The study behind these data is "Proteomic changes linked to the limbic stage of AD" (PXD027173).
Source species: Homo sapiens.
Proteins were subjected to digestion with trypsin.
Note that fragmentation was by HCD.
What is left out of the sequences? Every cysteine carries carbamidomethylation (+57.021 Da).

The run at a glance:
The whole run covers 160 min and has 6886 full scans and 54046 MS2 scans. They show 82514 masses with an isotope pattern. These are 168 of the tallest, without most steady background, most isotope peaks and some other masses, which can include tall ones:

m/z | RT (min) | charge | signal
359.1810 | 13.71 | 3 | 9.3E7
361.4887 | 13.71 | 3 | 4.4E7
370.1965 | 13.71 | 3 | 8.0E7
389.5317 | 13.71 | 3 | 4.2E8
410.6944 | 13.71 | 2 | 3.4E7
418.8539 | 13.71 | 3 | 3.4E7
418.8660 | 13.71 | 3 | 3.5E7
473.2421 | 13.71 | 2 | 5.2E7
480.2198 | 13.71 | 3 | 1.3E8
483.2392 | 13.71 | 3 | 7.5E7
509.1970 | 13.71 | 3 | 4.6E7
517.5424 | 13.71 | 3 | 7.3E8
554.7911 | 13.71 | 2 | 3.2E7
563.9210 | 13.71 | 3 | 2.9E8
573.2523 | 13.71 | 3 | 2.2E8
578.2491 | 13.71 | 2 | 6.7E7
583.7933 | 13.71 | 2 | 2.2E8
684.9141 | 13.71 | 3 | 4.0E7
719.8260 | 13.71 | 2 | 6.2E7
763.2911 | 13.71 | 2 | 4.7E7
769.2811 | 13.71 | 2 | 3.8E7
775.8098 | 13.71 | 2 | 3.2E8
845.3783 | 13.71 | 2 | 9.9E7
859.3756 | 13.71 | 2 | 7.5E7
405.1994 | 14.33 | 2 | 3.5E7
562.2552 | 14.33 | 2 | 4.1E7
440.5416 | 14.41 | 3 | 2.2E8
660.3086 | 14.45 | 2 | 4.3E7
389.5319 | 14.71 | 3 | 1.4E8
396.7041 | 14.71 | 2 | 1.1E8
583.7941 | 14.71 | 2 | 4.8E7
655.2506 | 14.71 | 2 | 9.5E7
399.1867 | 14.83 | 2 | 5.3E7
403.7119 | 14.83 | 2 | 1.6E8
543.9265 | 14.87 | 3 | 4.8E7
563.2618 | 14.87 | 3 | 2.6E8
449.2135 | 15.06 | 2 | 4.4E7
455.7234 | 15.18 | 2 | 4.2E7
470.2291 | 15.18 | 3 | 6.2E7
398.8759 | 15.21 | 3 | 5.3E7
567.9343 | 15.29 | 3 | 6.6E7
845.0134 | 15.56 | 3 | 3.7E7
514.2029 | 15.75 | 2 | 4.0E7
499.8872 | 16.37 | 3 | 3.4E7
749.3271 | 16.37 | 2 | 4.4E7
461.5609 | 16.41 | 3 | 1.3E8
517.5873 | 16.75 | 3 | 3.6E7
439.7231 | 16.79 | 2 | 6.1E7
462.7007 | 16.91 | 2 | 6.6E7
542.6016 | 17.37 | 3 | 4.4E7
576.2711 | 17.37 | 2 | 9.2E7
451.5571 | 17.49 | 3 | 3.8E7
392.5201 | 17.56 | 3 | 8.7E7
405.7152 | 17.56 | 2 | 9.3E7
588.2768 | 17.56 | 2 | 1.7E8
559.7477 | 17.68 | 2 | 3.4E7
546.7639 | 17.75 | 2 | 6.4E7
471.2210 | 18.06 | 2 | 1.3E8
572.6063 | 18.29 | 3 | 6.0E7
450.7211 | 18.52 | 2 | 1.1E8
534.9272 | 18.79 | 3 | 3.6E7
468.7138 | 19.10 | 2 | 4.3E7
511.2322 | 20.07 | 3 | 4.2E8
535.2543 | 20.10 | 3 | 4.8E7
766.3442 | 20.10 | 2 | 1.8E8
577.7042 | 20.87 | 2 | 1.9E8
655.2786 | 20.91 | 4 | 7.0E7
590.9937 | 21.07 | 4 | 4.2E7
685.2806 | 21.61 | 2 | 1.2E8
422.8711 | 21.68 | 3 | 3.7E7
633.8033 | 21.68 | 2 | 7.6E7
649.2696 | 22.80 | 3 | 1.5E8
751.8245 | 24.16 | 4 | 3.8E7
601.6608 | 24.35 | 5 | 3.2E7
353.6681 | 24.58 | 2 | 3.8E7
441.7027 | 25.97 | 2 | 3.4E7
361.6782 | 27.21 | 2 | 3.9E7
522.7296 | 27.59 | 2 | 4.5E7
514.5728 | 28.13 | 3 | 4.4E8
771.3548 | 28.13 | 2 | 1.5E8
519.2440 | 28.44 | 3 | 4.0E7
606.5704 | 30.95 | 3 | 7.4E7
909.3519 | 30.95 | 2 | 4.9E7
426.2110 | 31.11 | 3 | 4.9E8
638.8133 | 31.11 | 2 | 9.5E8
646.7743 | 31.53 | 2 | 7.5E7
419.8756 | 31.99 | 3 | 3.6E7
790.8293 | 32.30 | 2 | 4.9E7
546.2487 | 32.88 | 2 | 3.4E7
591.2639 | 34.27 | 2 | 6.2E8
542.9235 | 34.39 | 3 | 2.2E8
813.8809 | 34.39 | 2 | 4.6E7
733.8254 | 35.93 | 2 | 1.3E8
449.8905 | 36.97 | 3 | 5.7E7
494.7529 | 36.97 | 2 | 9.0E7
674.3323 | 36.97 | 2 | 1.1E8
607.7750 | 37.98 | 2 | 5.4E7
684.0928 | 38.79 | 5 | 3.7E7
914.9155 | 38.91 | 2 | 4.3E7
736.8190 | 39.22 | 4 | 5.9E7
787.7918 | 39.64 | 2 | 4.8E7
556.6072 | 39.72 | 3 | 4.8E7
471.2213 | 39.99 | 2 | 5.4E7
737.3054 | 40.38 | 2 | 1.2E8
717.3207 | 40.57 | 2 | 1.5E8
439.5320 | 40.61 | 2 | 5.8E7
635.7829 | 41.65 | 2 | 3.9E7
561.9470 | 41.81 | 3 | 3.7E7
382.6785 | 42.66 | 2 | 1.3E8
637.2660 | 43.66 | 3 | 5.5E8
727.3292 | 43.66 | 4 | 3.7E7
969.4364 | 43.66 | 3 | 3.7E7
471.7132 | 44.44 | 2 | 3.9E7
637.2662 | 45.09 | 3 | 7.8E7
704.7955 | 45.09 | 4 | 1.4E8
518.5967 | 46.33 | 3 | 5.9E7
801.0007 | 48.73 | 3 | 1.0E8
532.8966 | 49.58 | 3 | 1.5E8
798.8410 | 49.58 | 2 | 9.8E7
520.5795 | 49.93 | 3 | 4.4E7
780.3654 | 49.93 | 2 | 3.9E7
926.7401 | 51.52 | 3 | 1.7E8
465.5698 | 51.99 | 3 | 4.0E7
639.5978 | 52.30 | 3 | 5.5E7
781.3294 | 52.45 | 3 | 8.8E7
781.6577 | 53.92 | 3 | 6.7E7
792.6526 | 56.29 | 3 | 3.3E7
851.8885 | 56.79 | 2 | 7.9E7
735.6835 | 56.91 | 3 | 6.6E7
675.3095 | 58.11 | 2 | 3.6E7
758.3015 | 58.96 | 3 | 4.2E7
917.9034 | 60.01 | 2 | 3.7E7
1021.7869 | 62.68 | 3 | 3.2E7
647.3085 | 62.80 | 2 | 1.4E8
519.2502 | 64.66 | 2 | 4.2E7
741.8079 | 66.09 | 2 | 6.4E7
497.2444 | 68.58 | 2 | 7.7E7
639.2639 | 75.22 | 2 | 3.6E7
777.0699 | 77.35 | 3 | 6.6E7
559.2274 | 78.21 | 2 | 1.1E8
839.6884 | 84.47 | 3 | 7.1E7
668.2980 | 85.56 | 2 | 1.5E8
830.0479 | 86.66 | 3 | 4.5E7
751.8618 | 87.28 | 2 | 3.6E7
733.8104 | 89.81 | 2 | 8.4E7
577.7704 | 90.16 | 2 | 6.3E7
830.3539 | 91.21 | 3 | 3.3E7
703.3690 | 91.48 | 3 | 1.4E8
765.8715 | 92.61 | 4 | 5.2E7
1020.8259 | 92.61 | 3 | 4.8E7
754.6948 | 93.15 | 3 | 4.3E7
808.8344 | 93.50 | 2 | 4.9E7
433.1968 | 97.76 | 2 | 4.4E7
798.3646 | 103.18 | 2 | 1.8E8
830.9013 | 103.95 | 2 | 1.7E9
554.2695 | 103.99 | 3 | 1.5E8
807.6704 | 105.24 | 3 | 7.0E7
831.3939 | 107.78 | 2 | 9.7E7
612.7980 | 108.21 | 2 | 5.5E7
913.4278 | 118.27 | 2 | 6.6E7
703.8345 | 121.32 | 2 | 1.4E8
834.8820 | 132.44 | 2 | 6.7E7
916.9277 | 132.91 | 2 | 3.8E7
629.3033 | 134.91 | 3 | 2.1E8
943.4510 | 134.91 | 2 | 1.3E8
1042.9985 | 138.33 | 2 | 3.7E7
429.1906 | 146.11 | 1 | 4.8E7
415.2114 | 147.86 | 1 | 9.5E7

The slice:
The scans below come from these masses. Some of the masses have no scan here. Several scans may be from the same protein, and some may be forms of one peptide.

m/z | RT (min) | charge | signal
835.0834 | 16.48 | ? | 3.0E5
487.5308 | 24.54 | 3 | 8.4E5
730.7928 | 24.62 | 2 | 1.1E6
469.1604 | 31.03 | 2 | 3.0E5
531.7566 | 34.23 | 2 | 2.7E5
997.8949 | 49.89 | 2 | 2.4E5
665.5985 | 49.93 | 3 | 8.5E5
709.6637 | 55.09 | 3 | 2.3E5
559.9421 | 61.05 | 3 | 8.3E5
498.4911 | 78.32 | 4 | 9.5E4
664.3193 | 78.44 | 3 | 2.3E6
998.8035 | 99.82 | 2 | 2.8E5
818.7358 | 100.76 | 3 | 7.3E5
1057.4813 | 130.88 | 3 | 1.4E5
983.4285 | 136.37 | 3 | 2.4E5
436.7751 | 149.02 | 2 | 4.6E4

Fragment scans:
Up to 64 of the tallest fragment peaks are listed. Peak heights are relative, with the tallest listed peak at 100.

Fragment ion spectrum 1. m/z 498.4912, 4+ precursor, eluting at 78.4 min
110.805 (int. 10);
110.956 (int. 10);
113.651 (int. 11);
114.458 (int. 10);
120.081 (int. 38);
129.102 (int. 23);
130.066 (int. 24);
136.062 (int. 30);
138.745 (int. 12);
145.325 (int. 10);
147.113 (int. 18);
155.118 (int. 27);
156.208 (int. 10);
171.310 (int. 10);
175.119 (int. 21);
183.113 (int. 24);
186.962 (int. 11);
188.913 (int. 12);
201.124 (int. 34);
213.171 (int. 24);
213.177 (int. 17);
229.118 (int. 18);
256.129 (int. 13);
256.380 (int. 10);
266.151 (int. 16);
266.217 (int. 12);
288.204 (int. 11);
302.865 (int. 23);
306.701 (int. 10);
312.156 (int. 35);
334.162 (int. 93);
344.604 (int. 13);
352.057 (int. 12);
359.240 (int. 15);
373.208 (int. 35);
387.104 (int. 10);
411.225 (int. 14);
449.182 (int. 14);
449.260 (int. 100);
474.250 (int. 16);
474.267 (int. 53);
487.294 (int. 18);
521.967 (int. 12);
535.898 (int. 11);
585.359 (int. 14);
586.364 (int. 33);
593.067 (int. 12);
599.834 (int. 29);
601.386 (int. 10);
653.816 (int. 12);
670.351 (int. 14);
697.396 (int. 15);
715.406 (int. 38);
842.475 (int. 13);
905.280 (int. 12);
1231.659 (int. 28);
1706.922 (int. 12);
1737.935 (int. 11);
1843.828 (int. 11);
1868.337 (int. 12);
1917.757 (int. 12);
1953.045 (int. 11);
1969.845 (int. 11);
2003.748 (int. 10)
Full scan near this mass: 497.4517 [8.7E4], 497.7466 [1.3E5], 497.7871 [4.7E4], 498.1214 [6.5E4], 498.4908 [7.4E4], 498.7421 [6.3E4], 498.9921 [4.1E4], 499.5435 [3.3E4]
Putative IDs:
* REQDS[Phospho]PPMKPSALDAIR: 90%
Peak annotations: 175.119 = y1 +R | 288.204 = y2 +I | 359.240 = y3 +A | 474.267 = y4 +D | 842.475 = y8 | 599.834 = y11^2 +PMK | 653.816 = b12-H3PO4^2

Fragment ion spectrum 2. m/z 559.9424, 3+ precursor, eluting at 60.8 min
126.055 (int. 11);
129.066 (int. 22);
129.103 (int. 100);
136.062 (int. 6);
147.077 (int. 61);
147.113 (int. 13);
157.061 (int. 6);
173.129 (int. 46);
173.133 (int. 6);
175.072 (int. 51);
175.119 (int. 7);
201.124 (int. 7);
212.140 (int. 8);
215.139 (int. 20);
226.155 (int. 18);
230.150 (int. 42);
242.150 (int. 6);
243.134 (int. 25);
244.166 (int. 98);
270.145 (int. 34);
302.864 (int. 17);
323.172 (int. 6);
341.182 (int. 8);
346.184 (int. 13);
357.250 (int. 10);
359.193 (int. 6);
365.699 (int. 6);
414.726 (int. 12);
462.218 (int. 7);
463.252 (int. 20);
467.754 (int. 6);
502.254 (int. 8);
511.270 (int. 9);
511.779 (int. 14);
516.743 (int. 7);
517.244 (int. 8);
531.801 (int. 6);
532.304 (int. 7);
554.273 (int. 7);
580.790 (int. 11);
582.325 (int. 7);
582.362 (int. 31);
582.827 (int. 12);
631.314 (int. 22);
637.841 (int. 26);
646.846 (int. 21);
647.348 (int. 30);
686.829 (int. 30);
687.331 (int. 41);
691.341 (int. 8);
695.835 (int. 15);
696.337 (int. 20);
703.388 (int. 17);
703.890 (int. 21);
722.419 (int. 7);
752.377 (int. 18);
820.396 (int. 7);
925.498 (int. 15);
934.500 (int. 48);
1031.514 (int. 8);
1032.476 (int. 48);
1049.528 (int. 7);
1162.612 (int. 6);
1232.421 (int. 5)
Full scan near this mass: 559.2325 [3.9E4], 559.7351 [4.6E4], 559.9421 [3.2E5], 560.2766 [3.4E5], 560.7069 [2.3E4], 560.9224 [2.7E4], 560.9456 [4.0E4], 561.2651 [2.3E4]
Putative IDs:
* SSIETKPDAS[Phospho]PQLPK: 99%
Peak annotations: 147.113 = y1 +K | 244.166 = y2 +P | 357.250 = y3 +L | 582.362 = y5 +PQ | 820.396 = y7 +AS[Phospho] | 1032.476 = y9 +PD | 516.743 = y9^2 | 580.790 = y10^2 +K | 631.314 = y11^2 +T | 695.835 = y12^2 +E | 752.377 = y13^2 +I | 175.072 = b2 +SS | 129.103 = y1-H2O | 226.155 = y2-H2O | 722.419 = y7-H3PO4 | 934.500 = y9-H3PO4 | 467.754 = y9-H3PO4^2 | 531.801 = y10-H3PO4^2 | 582.325 = y11-H3PO4^2 | 646.846 = y12-H3PO4^2 | 686.829 = y12-H2O^2 | 703.388 = y13-H3PO4^2 | 157.061 = b2-H2O | 270.145 = b3-H2O | 147.077 = a2 | 173.129 = SI-CO internal | 201.124 = SI internal | 212.140 = TK-H2O internal | 215.139 = IE-CO internal | 230.150 = TK internal | 242.150 = QL internal | 243.134 = IE internal | 341.182 = KPD internal | 359.193 = ETK internal | 517.244 = y9^2 M+1 | 532.304 = y10-H3PO4^2 M+1 | 647.348 = y12-H3PO4^2 M+1 | 687.331 = y12-H2O^2 M+1 | 696.337 = y12^2 M+1 | 703.890 = y13-H3PO4^2 M+1

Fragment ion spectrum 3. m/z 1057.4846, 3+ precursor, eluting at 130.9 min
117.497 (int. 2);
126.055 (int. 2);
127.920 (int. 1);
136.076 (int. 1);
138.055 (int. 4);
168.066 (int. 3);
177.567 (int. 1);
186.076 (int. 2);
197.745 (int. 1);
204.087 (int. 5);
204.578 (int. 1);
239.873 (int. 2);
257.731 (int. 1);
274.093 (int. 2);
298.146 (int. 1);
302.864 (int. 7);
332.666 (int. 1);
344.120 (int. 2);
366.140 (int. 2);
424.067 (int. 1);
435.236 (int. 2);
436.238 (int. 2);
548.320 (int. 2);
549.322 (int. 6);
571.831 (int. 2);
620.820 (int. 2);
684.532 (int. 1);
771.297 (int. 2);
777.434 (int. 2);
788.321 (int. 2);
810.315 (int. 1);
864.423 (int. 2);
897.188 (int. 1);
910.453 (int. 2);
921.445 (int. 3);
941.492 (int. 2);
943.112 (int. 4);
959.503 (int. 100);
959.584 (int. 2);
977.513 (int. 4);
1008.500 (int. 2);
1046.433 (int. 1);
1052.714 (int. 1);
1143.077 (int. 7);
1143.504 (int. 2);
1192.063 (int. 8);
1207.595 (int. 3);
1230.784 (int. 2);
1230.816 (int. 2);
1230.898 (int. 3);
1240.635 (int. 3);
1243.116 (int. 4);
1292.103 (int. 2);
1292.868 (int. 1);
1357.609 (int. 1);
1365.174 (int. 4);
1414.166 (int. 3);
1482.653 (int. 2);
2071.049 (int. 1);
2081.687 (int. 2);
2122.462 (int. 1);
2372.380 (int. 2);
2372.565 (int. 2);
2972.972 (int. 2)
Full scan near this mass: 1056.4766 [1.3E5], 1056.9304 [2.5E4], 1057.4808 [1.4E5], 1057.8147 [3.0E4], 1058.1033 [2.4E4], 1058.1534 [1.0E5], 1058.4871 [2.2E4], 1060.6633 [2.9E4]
Putative IDs:
* DGGNPFAEPSELDNPFQDPAVIQHRPS[Phospho]R: 90%
Peak annotations: 1240.635 = y10 | 620.820 = y10^2 | 864.423 = y14^2 | 921.445 = y15^2 +N | 1192.063 = y20^2 | 1292.103 = y22^2 +AE | 1414.166 = y24^2 +PF | 344.120 = b4 | 788.321 = b8 | 571.831 = y10-H3PO4^2 | 1143.077 = y20-H3PO4^2 | 1207.595 = y21-H3PO4^2 | 1243.116 = y22-H3PO4^2 | 1365.174 = y24-H3PO4^2 | 771.297 = b8-NH3

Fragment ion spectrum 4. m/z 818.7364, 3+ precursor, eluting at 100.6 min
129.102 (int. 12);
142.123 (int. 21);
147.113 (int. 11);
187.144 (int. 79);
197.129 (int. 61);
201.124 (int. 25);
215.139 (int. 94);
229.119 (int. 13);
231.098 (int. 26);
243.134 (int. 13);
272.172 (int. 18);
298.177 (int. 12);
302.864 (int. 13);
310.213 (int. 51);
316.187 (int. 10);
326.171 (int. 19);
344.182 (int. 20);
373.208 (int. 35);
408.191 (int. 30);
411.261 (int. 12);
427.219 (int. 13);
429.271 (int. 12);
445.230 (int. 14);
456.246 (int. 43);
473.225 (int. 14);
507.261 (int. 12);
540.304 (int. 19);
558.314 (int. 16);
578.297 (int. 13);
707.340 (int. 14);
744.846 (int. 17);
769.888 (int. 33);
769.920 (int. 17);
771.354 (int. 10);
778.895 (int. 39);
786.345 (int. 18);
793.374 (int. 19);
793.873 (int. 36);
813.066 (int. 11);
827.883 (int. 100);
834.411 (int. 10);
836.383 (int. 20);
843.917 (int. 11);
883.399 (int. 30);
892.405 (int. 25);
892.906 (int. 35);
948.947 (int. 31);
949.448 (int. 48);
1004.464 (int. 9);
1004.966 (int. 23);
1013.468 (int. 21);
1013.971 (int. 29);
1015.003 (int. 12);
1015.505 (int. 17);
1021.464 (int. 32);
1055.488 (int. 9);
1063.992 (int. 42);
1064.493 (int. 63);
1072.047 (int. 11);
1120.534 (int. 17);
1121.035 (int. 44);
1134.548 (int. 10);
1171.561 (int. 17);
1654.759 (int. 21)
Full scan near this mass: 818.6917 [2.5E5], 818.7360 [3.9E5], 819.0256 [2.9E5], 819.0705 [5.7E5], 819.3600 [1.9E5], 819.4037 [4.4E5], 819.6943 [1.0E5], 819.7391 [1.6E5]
Putative IDs:
* ITLTEIEPSVETTTQEKT[Phospho]PEK: 85%
* anything else: 15%
Peak annotations: 147.113 = y1 +K | 373.208 = y3 +PE | 1654.759 = y14 | 827.883 = y14^2 | 892.405 = y15^2 +E | 948.947 = y16^2 +I | 1013.468 = y17^2 +E | 1063.992 = y18^2 +T | 1120.534 = y19^2 +L | 215.139 = b2 +IT | 429.271 = b4 +LT | 558.314 = b5 +E | 129.102 = y1-H2O | 456.246 = y4-H3PO4 | 778.895 = y14-H3PO4^2 | 883.399 = y15-H2O^2 | 1004.464 = y17-H2O^2 | 1015.003 = y18-H3PO4^2 | 1055.488 = y18-NH3^2 | 197.129 = b2-H2O | 310.213 = b3-H2O | 411.261 = b4-H2O | 540.304 = b5-H2O | 187.144 = a2 | 813.066 = p-NH3^3 | 201.124 = VE-CO internal | 229.119 = VE internal | 231.098 = TE internal | 243.134 = EI internal | 298.177 = TLT-H2O internal | 316.187 = TLT internal | 326.171 = LTE-H2O internal | 344.182 = LTE internal | 427.219 = IEPS internal | 445.230 = TLTE internal | 473.225 = TEIE internal | 892.906 = y15^2 M+1 | 949.448 = y16^2 M+1 | 1013.971 = y17^2 M+1 | 1015.505 = y18-H3PO4^2 M+1 | 1064.493 = y18^2 M+1 | 1121.035 = y19^2 M+1

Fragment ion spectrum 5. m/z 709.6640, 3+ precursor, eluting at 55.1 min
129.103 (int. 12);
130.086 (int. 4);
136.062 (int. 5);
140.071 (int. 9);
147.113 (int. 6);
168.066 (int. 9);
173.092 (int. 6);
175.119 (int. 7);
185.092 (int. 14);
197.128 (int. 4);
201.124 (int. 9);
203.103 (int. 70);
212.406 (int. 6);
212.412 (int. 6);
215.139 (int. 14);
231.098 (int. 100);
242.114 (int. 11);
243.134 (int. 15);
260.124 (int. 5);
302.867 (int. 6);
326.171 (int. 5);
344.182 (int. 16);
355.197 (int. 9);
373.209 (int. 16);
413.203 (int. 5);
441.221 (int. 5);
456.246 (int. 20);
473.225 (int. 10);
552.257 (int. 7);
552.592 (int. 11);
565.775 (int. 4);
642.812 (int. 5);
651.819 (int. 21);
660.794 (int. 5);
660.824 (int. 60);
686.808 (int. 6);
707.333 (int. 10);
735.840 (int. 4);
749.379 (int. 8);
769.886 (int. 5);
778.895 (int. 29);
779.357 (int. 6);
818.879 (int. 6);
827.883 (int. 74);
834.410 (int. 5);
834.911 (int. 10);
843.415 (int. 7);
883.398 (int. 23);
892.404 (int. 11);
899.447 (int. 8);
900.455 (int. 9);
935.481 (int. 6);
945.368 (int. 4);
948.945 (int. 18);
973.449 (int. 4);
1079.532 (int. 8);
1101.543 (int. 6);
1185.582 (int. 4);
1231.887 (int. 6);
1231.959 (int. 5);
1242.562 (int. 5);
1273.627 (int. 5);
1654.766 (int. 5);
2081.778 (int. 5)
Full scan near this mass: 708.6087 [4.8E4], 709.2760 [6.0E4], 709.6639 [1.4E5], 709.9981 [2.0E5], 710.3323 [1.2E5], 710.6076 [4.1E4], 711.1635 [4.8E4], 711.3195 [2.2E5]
Compared with scan 4, the neutral mass is about 327.22 Da lighter. Shared peaks include that scan's y1, y3, y14, y14^2, y15^2 and y16^2. Moved by the same mass: that scan's b5 to 231.098 (b2 here).
Putative IDs:
* TEIEPSVETTTQEKT[Phospho]PEK: 95%
Peak annotations: 147.113 = y1 +K | 373.209 = y3 +PE | 1242.562 = y10 | 735.840 = y12^2 +VE | 779.357 = y13^2 +S | 1654.766 = y14 +P | 827.883 = y14^2 | 892.404 = y15^2 +E | 948.945 = y16^2 +I | 231.098 = b2 +TE | 344.182 = b3 +I | 473.225 = b4 +E | 129.103 = y1-H2O | 130.086 = y1-NH3 | 355.197 = y3-H2O | 456.246 = y4-H3PO4 | 1273.627 = y11-H3PO4 | 778.895 = y14-H3PO4^2 | 818.879 = y14-H2O^2 | 843.415 = y15-H3PO4^2 | 883.398 = y15-H2O^2 | 326.171 = b3-H2O | 203.103 = a2 | 185.092 = PS internal | 215.139 = EI-CO internal | 243.134 = EI internal | 413.203 = EPSV internal

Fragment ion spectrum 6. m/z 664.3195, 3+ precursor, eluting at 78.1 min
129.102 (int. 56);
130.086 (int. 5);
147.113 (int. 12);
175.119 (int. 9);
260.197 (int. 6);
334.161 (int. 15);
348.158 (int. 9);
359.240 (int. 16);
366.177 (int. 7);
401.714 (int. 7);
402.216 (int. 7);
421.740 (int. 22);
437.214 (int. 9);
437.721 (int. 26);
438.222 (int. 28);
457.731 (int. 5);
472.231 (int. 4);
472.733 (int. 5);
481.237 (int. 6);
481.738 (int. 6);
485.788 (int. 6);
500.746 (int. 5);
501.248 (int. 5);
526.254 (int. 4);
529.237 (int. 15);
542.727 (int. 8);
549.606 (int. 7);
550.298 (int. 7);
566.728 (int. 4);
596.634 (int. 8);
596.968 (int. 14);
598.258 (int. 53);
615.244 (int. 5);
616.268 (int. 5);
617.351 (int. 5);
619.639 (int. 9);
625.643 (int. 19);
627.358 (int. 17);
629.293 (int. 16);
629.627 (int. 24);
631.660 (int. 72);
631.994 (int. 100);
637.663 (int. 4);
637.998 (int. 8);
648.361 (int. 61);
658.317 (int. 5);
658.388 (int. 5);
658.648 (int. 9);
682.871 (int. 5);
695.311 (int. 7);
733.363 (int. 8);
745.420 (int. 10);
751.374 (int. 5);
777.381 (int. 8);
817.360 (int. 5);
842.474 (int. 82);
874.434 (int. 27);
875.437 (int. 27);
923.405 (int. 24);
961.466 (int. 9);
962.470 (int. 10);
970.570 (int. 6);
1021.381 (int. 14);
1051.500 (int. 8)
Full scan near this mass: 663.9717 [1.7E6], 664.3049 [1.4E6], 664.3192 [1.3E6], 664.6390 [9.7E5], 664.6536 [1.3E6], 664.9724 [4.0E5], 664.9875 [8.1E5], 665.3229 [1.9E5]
Same neutral mass as scan 1, at another charge and at about the same time. Shared peaks include scan 1's y1, y3 and y8.
Putative IDs:
* REQDS[Phospho]PPMKPSALDAIR: 99%
Peak annotations: 175.119 = y1 +R | 359.240 = y3 +AI | 658.388 = y6 +ALD | 745.420 = y7 +S | 842.474 = y8 +P | 421.740 = y8^2 | 970.570 = y9 +K | 485.788 = y9^2 | 648.361 = y12^2 +PPM | 529.237 = b4 | 1021.381 = b8 | 682.871 = y13-H3PO4^2 | 598.258 = b5-H3PO4 | 695.311 = b6-H3PO4 | 348.158 = b6-H3PO4^2 | 923.405 = b8-H3PO4 | 1051.500 = b9-H3PO4 | 526.254 = b9-H3PO4^2 | 566.728 = b9-NH3^2 | 631.660 = p-H3PO4^3 | 658.317 = p-H2O^3 | 658.648 = p-NH3^3 | 631.994 = p-H3PO4^3 M+1

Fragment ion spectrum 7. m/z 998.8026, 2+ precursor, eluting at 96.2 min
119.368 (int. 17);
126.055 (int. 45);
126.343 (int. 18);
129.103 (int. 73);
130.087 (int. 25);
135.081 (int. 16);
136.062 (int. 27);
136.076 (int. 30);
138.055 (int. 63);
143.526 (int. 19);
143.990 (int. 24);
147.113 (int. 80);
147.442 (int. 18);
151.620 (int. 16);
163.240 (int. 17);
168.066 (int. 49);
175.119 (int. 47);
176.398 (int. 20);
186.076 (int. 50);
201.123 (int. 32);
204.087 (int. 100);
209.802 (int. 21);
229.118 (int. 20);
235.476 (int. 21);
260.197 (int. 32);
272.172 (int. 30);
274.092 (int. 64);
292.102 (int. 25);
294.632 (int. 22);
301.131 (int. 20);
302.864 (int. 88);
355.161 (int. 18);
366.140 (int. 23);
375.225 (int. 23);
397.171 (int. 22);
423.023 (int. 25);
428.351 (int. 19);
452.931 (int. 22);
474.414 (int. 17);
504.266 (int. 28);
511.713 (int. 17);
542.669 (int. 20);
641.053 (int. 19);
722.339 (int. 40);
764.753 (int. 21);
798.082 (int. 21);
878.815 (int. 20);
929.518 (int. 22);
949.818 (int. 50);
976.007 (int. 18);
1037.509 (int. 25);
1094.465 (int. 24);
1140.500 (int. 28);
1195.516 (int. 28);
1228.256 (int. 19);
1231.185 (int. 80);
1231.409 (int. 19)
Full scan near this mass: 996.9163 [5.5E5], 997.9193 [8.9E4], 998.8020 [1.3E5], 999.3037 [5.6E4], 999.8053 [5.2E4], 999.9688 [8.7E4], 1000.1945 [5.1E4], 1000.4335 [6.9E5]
Putative IDs: not identified

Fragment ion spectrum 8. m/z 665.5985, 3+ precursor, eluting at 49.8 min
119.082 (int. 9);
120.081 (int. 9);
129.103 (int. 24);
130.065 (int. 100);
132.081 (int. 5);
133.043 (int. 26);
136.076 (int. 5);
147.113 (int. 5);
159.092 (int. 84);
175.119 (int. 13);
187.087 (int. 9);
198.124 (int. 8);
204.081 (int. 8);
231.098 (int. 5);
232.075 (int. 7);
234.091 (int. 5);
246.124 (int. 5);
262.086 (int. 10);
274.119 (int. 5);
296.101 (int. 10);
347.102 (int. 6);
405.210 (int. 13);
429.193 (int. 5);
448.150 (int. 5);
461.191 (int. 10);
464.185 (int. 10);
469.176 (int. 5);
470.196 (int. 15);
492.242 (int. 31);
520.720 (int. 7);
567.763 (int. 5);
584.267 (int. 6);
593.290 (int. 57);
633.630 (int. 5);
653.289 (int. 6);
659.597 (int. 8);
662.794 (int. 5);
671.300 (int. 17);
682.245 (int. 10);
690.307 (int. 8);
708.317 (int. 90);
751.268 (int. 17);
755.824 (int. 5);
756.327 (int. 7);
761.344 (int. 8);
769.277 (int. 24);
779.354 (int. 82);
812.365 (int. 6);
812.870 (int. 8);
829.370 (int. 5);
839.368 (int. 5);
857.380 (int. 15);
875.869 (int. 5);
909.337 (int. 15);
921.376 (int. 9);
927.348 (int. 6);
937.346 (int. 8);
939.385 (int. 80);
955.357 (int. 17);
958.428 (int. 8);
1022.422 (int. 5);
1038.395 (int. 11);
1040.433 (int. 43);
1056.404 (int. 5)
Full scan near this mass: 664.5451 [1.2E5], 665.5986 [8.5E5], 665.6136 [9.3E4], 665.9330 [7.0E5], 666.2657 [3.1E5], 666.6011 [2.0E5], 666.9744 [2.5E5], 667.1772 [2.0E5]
Putative IDs:
* KS[Phospho]PSSDSWTCADTSTER: 90%
Peak annotations: 175.119 = y1 +R | 405.210 = y3 +TE | 492.242 = y4 +S | 593.290 = y5 +T | 708.317 = y6 +D | 779.354 = y7 +A | 939.385 = y8 +C | 470.196 = y8^2 | 1040.433 = y9 +T | 520.720 = y9^2 | 296.101 = b2 +KS[Phospho] | 682.245 = b6 | 769.277 = b7 +S | 955.357 = b8 +W | 1056.404 = b9 +T | 690.307 = y6-H2O | 761.344 = y7-H2O | 921.376 = y8-H2O | 461.191 = y8-H2O^2 | 1022.422 = y9-H2O | 198.124 = b2-H3PO4 | 584.267 = b6-H3PO4 | 671.300 = b7-H3PO4 | 751.268 = b7-H2O | 857.380 = b8-H3PO4 | 937.346 = b8-H2O | 429.193 = b8-H3PO4^2 | 469.176 = b8-H2O^2 | 958.428 = b9-H3PO4 | 1038.395 = b9-H2O | 659.597 = p-H2O^3 | 204.081 = CA-CO internal | 231.098 = TE internal | 232.075 = CA internal | 234.091 = TC-CO internal | 246.124 = SW-CO internal | 262.086 = TC internal | 274.119 = SW internal | 347.102 = CAD internal | 448.150 = TCAD internal | 133.043 = immonium C(cam) | 159.092 = immonium W

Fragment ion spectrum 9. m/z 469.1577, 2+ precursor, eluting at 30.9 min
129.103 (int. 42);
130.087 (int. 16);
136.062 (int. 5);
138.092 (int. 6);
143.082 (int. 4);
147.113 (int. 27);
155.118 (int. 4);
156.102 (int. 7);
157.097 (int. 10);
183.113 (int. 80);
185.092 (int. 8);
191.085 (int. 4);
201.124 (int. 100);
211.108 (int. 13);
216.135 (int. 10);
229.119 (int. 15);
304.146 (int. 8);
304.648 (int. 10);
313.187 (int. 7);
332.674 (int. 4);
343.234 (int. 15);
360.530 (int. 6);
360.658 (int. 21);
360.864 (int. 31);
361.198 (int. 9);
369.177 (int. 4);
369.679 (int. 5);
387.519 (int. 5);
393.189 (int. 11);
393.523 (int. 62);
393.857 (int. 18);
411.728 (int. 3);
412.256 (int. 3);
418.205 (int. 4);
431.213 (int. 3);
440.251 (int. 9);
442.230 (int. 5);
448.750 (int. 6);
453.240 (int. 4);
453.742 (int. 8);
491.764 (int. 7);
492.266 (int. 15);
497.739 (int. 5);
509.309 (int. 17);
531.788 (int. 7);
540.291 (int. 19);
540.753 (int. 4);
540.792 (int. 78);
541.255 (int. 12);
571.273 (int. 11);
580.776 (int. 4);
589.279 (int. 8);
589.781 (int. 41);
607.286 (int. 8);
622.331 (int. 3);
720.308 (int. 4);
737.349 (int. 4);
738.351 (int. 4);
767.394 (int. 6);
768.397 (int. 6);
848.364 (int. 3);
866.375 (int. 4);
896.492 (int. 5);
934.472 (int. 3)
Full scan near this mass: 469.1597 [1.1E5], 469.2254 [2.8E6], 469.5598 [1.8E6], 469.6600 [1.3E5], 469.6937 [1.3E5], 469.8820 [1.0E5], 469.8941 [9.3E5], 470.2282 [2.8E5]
Putative IDs: not identified

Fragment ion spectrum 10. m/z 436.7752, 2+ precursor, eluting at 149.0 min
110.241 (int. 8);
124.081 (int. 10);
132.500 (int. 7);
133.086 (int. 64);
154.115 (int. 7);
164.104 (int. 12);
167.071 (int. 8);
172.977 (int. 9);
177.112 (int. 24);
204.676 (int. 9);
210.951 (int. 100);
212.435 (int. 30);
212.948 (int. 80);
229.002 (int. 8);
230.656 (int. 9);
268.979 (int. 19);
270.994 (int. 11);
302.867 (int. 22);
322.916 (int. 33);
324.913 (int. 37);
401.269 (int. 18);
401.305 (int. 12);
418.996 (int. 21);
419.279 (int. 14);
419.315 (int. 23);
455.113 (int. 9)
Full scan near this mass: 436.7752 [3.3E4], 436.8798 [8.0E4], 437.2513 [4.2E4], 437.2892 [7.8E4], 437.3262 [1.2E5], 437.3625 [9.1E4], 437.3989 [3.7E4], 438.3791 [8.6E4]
Putative IDs: no peptide assigned

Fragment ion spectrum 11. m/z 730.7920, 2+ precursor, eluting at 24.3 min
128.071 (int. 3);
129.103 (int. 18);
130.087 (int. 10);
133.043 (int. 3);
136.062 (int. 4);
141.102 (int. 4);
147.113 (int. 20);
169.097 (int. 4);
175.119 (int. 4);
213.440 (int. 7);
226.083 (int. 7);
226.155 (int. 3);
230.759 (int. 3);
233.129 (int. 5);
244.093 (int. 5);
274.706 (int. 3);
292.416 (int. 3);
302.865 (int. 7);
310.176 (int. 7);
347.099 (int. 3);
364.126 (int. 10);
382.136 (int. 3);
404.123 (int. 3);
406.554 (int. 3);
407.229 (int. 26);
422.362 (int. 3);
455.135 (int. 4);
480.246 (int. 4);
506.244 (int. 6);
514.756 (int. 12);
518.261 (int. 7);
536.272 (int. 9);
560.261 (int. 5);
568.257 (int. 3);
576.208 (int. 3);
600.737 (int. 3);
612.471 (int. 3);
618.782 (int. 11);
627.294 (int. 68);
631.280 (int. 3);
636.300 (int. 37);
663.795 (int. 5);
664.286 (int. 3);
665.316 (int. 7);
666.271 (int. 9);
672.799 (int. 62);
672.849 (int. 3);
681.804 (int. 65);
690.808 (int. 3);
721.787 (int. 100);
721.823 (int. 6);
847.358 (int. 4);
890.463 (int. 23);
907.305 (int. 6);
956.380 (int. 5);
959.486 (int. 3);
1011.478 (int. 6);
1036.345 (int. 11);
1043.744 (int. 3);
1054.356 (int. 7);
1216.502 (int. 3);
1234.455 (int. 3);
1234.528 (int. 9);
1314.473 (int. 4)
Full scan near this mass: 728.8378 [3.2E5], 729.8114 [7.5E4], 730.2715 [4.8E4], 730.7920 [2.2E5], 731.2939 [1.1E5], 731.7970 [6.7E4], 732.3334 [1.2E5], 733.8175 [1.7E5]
Putative IDs:
* ENCS[Phospho]PKEEPYK: 99%
Peak annotations: 147.113 = y1 +K | 310.176 = y2 +Y | 407.229 = y3 +P | 536.272 = y4 +E | 665.316 = y5 +E | 890.463 = y7 +PK | 666.271 = y10^2 +NCS[Phospho] | 244.093 = b2 +EN | 404.123 = b3 +C | 1054.356 = b8 | 576.208 = b9^2 +P | 1314.473 = b10 +Y | 129.103 = y1-H2O | 130.087 = y1-NH3 | 518.261 = y4-H2O | 959.486 = y8-H3PO4 | 480.246 = y8-H3PO4^2 | 560.261 = y9-H3PO4^2 | 600.737 = y9-NH3^2 | 226.083 = b2-H2O | 907.305 = b7-H2O | 956.380 = b8-H3PO4 | 1036.345 = b8-H2O | 1216.502 = b10-H3PO4 | 681.804 = p-H3PO4^2 | 721.787 = p-H2O^2 | 226.155 = PK internal | 133.043 = immonium C(cam)

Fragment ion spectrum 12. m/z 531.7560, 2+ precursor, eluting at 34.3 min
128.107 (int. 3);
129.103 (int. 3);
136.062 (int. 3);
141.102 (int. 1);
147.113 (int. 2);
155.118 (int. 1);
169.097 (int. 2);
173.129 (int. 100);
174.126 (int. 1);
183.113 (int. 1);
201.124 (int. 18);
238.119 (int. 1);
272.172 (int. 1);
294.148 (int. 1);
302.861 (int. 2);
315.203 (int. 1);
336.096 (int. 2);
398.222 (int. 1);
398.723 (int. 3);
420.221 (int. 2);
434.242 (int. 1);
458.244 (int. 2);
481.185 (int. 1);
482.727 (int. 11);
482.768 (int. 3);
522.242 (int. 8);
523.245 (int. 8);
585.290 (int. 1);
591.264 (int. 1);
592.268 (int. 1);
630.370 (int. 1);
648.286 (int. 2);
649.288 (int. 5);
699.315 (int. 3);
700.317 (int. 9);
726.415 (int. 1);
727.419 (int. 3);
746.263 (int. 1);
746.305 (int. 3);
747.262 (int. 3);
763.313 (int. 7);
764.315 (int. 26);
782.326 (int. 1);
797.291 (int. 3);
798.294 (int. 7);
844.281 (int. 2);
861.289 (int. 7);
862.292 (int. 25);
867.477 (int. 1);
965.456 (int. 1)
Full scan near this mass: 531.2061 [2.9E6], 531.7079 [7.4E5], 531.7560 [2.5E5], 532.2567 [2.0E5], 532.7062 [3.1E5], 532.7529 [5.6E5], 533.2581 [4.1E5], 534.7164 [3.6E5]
Putative IDs:
* PAS[Phospho]PPAFPAK: 80%
* anything else: 20%
Peak annotations: 147.113 = y1 +K | 315.203 = y3 +PA | 727.419 = y7 | 965.456 = y9 +AS[Phospho] | 169.097 = b2 +PA | 336.096 = b3 +S[Phospho] | 129.103 = y1-H2O | 201.124 = y2-NH3 | 398.723 = y8-H3PO4^2 | 867.477 = y9-H3PO4 | 434.242 = y9-H3PO4^2 | 238.119 = b3-H3PO4 | 141.102 = a2 | 482.768 = p-H3PO4^2 | 523.245 = p-NH3^2

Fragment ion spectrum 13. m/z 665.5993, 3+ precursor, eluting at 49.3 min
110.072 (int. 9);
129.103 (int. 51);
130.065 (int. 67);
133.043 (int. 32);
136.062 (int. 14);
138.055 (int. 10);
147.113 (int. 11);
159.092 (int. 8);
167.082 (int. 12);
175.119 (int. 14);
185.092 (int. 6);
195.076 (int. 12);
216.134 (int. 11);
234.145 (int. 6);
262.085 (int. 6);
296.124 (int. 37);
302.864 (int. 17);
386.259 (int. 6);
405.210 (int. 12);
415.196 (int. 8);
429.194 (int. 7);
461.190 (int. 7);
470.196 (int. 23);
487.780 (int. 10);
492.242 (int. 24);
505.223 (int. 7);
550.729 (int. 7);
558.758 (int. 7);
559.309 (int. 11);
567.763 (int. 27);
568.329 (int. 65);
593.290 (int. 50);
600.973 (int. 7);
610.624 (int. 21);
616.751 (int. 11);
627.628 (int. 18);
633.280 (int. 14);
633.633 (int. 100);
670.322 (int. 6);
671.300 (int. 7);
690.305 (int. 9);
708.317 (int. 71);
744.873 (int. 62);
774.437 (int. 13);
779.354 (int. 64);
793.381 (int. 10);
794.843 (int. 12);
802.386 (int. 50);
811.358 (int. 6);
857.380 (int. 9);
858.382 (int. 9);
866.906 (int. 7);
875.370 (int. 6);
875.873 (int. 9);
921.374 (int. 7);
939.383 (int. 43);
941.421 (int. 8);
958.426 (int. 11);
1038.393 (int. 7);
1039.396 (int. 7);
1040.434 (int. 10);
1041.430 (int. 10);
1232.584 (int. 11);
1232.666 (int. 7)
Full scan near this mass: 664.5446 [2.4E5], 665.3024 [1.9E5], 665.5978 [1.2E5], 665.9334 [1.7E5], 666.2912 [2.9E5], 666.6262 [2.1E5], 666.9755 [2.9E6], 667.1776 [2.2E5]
Putative IDs:
* KSPS[Phospho]SDSWTCADTSTER: 35%
* KSPSS[Phospho]DSWTCADTSTER: 30%
* KSPSSDS[Phospho]WTCADTSTER: 25%
* KS[Phospho]PSSDSWTCADTSTER: 10%
Too few site-determining ions to place the modification firmly.
Peak annotations (first sequence): 175.119 = y1 +R | 405.210 = y3 +TE | 492.242 = y4 +S | 593.290 = y5 +T | 708.317 = y6 +D | 779.354 = y7 +A | 939.383 = y8 +C | 470.196 = y8^2 | 1040.434 = y9 +T | 216.134 = b2 +KS | 690.305 = y6-H2O | 921.374 = y8-H2O | 461.190 = y8-H2O^2 | 671.300 = b7-H3PO4 | 857.380 = b8-H3PO4 | 429.194 = b8-H3PO4^2 | 958.426 = b9-H3PO4 | 1038.393 = b9-H2O | 133.043 = immonium C(cam) | 159.092 = immonium W | 858.382 = b8-H3PO4 M+1 | 1039.396 = b9-H2O M+1 | 1041.430 = y9 M+1

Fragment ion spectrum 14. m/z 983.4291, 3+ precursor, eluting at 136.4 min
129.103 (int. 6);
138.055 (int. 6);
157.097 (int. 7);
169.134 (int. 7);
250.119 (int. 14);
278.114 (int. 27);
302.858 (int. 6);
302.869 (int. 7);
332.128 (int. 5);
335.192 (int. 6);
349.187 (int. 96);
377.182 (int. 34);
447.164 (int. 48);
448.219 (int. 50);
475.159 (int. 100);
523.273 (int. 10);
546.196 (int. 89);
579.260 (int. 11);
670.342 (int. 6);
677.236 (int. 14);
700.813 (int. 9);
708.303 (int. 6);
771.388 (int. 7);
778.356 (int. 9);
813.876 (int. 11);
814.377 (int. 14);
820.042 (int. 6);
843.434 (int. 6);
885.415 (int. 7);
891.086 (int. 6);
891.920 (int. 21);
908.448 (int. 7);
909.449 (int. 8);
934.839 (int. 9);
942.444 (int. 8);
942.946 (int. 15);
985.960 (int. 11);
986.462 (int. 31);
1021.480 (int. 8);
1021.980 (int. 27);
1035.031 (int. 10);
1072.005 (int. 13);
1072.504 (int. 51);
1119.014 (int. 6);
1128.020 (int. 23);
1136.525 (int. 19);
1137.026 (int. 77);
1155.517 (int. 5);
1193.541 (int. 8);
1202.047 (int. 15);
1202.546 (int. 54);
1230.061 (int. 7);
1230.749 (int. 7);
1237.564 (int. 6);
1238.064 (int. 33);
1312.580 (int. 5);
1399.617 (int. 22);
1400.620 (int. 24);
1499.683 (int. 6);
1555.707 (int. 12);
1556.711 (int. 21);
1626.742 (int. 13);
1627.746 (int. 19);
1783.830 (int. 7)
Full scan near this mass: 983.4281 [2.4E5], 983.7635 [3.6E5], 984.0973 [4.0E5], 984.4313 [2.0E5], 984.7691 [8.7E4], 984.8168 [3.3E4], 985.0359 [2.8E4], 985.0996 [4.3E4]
Putative IDs:
* [Gln->pyro-Glu]-QS[Phospho]PVAMETASTGVAGVSSAMDHTFSTTSK: 99%
Peak annotations: 335.192 = y3 +TSK | 523.273 = y5 +ST | 670.342 = y6 +F | 771.388 = y7 +T | 908.448 = y8 +H | 1312.580 = y12 | 1399.617 = y13 +S | 1555.707 = y15 +GV | 778.356 = y15^2 | 1626.742 = y16 +A | 813.876 = y16^2 | 891.920 = y18^2 +GV | 942.444 = y19^2 +T | 985.960 = y20^2 +S | 1021.480 = y21^2 +A | 1072.005 = y22^2 +T | 1136.525 = y23^2 +E | 1202.047 = y24^2 +M | 1237.564 = y25^2 +A | 475.159 = b4 | 546.196 = b5 +A | 677.236 = b6 +M | 129.103 = y1-H2O | 1128.020 = y23-NH3^2 | 1193.541 = y24-NH3^2 | 278.114 = b3-H3PO4 | 377.182 = b4-H3PO4 | 448.219 = b5-H3PO4 | 579.260 = b6-H3PO4 | 708.303 = b7-H3PO4 | 447.164 = a4 | 157.097 = GV internal | 332.128 = AME internal | 814.377 = y16^2 M+1 | 909.449 = y8 M+1 | 942.946 = y19^2 M+1 | 1400.620 = y13 M+1 | 1556.711 = y15 M+1 | 1627.746 = y16 M+1

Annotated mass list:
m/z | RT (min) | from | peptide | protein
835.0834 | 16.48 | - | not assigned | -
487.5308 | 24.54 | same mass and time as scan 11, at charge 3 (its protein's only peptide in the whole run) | ENCS[Phospho]PKEEPYK | SLC5A3 (rests on one peptide)
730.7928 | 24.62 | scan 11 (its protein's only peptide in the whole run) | ENCS[Phospho]PKEEPYK | SLC5A3 (rests on one peptide)
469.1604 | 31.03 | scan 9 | not assigned | -
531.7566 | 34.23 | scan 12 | PAS[Phospho]PPAFPAK (uncertain) | KANK2, if the peptide is right
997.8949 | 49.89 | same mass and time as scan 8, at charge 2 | KS[Phospho]PSSDSWTCADTSTER | ARFGAP1
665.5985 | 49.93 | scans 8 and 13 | KS[Phospho]PSSDSWTCADTSTER | ARFGAP1
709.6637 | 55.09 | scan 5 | TEIEPSVETTTQEKT[Phospho]PEK | RTN1
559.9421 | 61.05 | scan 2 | SSIETKPDAS[Phospho]PQLPK | GRAMD1B
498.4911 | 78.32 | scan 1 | REQDS[Phospho]PPMKPSALDAIR | RTN1
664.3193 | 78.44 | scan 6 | REQDS[Phospho]PPMKPSALDAIR | RTN1
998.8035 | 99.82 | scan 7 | not assigned | -
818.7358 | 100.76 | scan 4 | ITLTEIEPSVETTTQEKT[Phospho]PEK | RTN1
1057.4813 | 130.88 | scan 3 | DGGNPFAEPSELDNPFQDPAVIQHRPS[Phospho]R | SCAMP3
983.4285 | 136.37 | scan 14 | [Gln->pyro-Glu]-QS[Phospho]PVAMETASTGVAGVSSAMDHTFSTTSK | RTN1
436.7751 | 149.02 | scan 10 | not assigned | -

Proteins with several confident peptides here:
- Scans 1, 4, 5, 6 and 14: 4 peptides of Reticulon-1 (RTN1, Q16799). These scans cover residues 70-98, 283-303 and 483-499 of its 776 residues.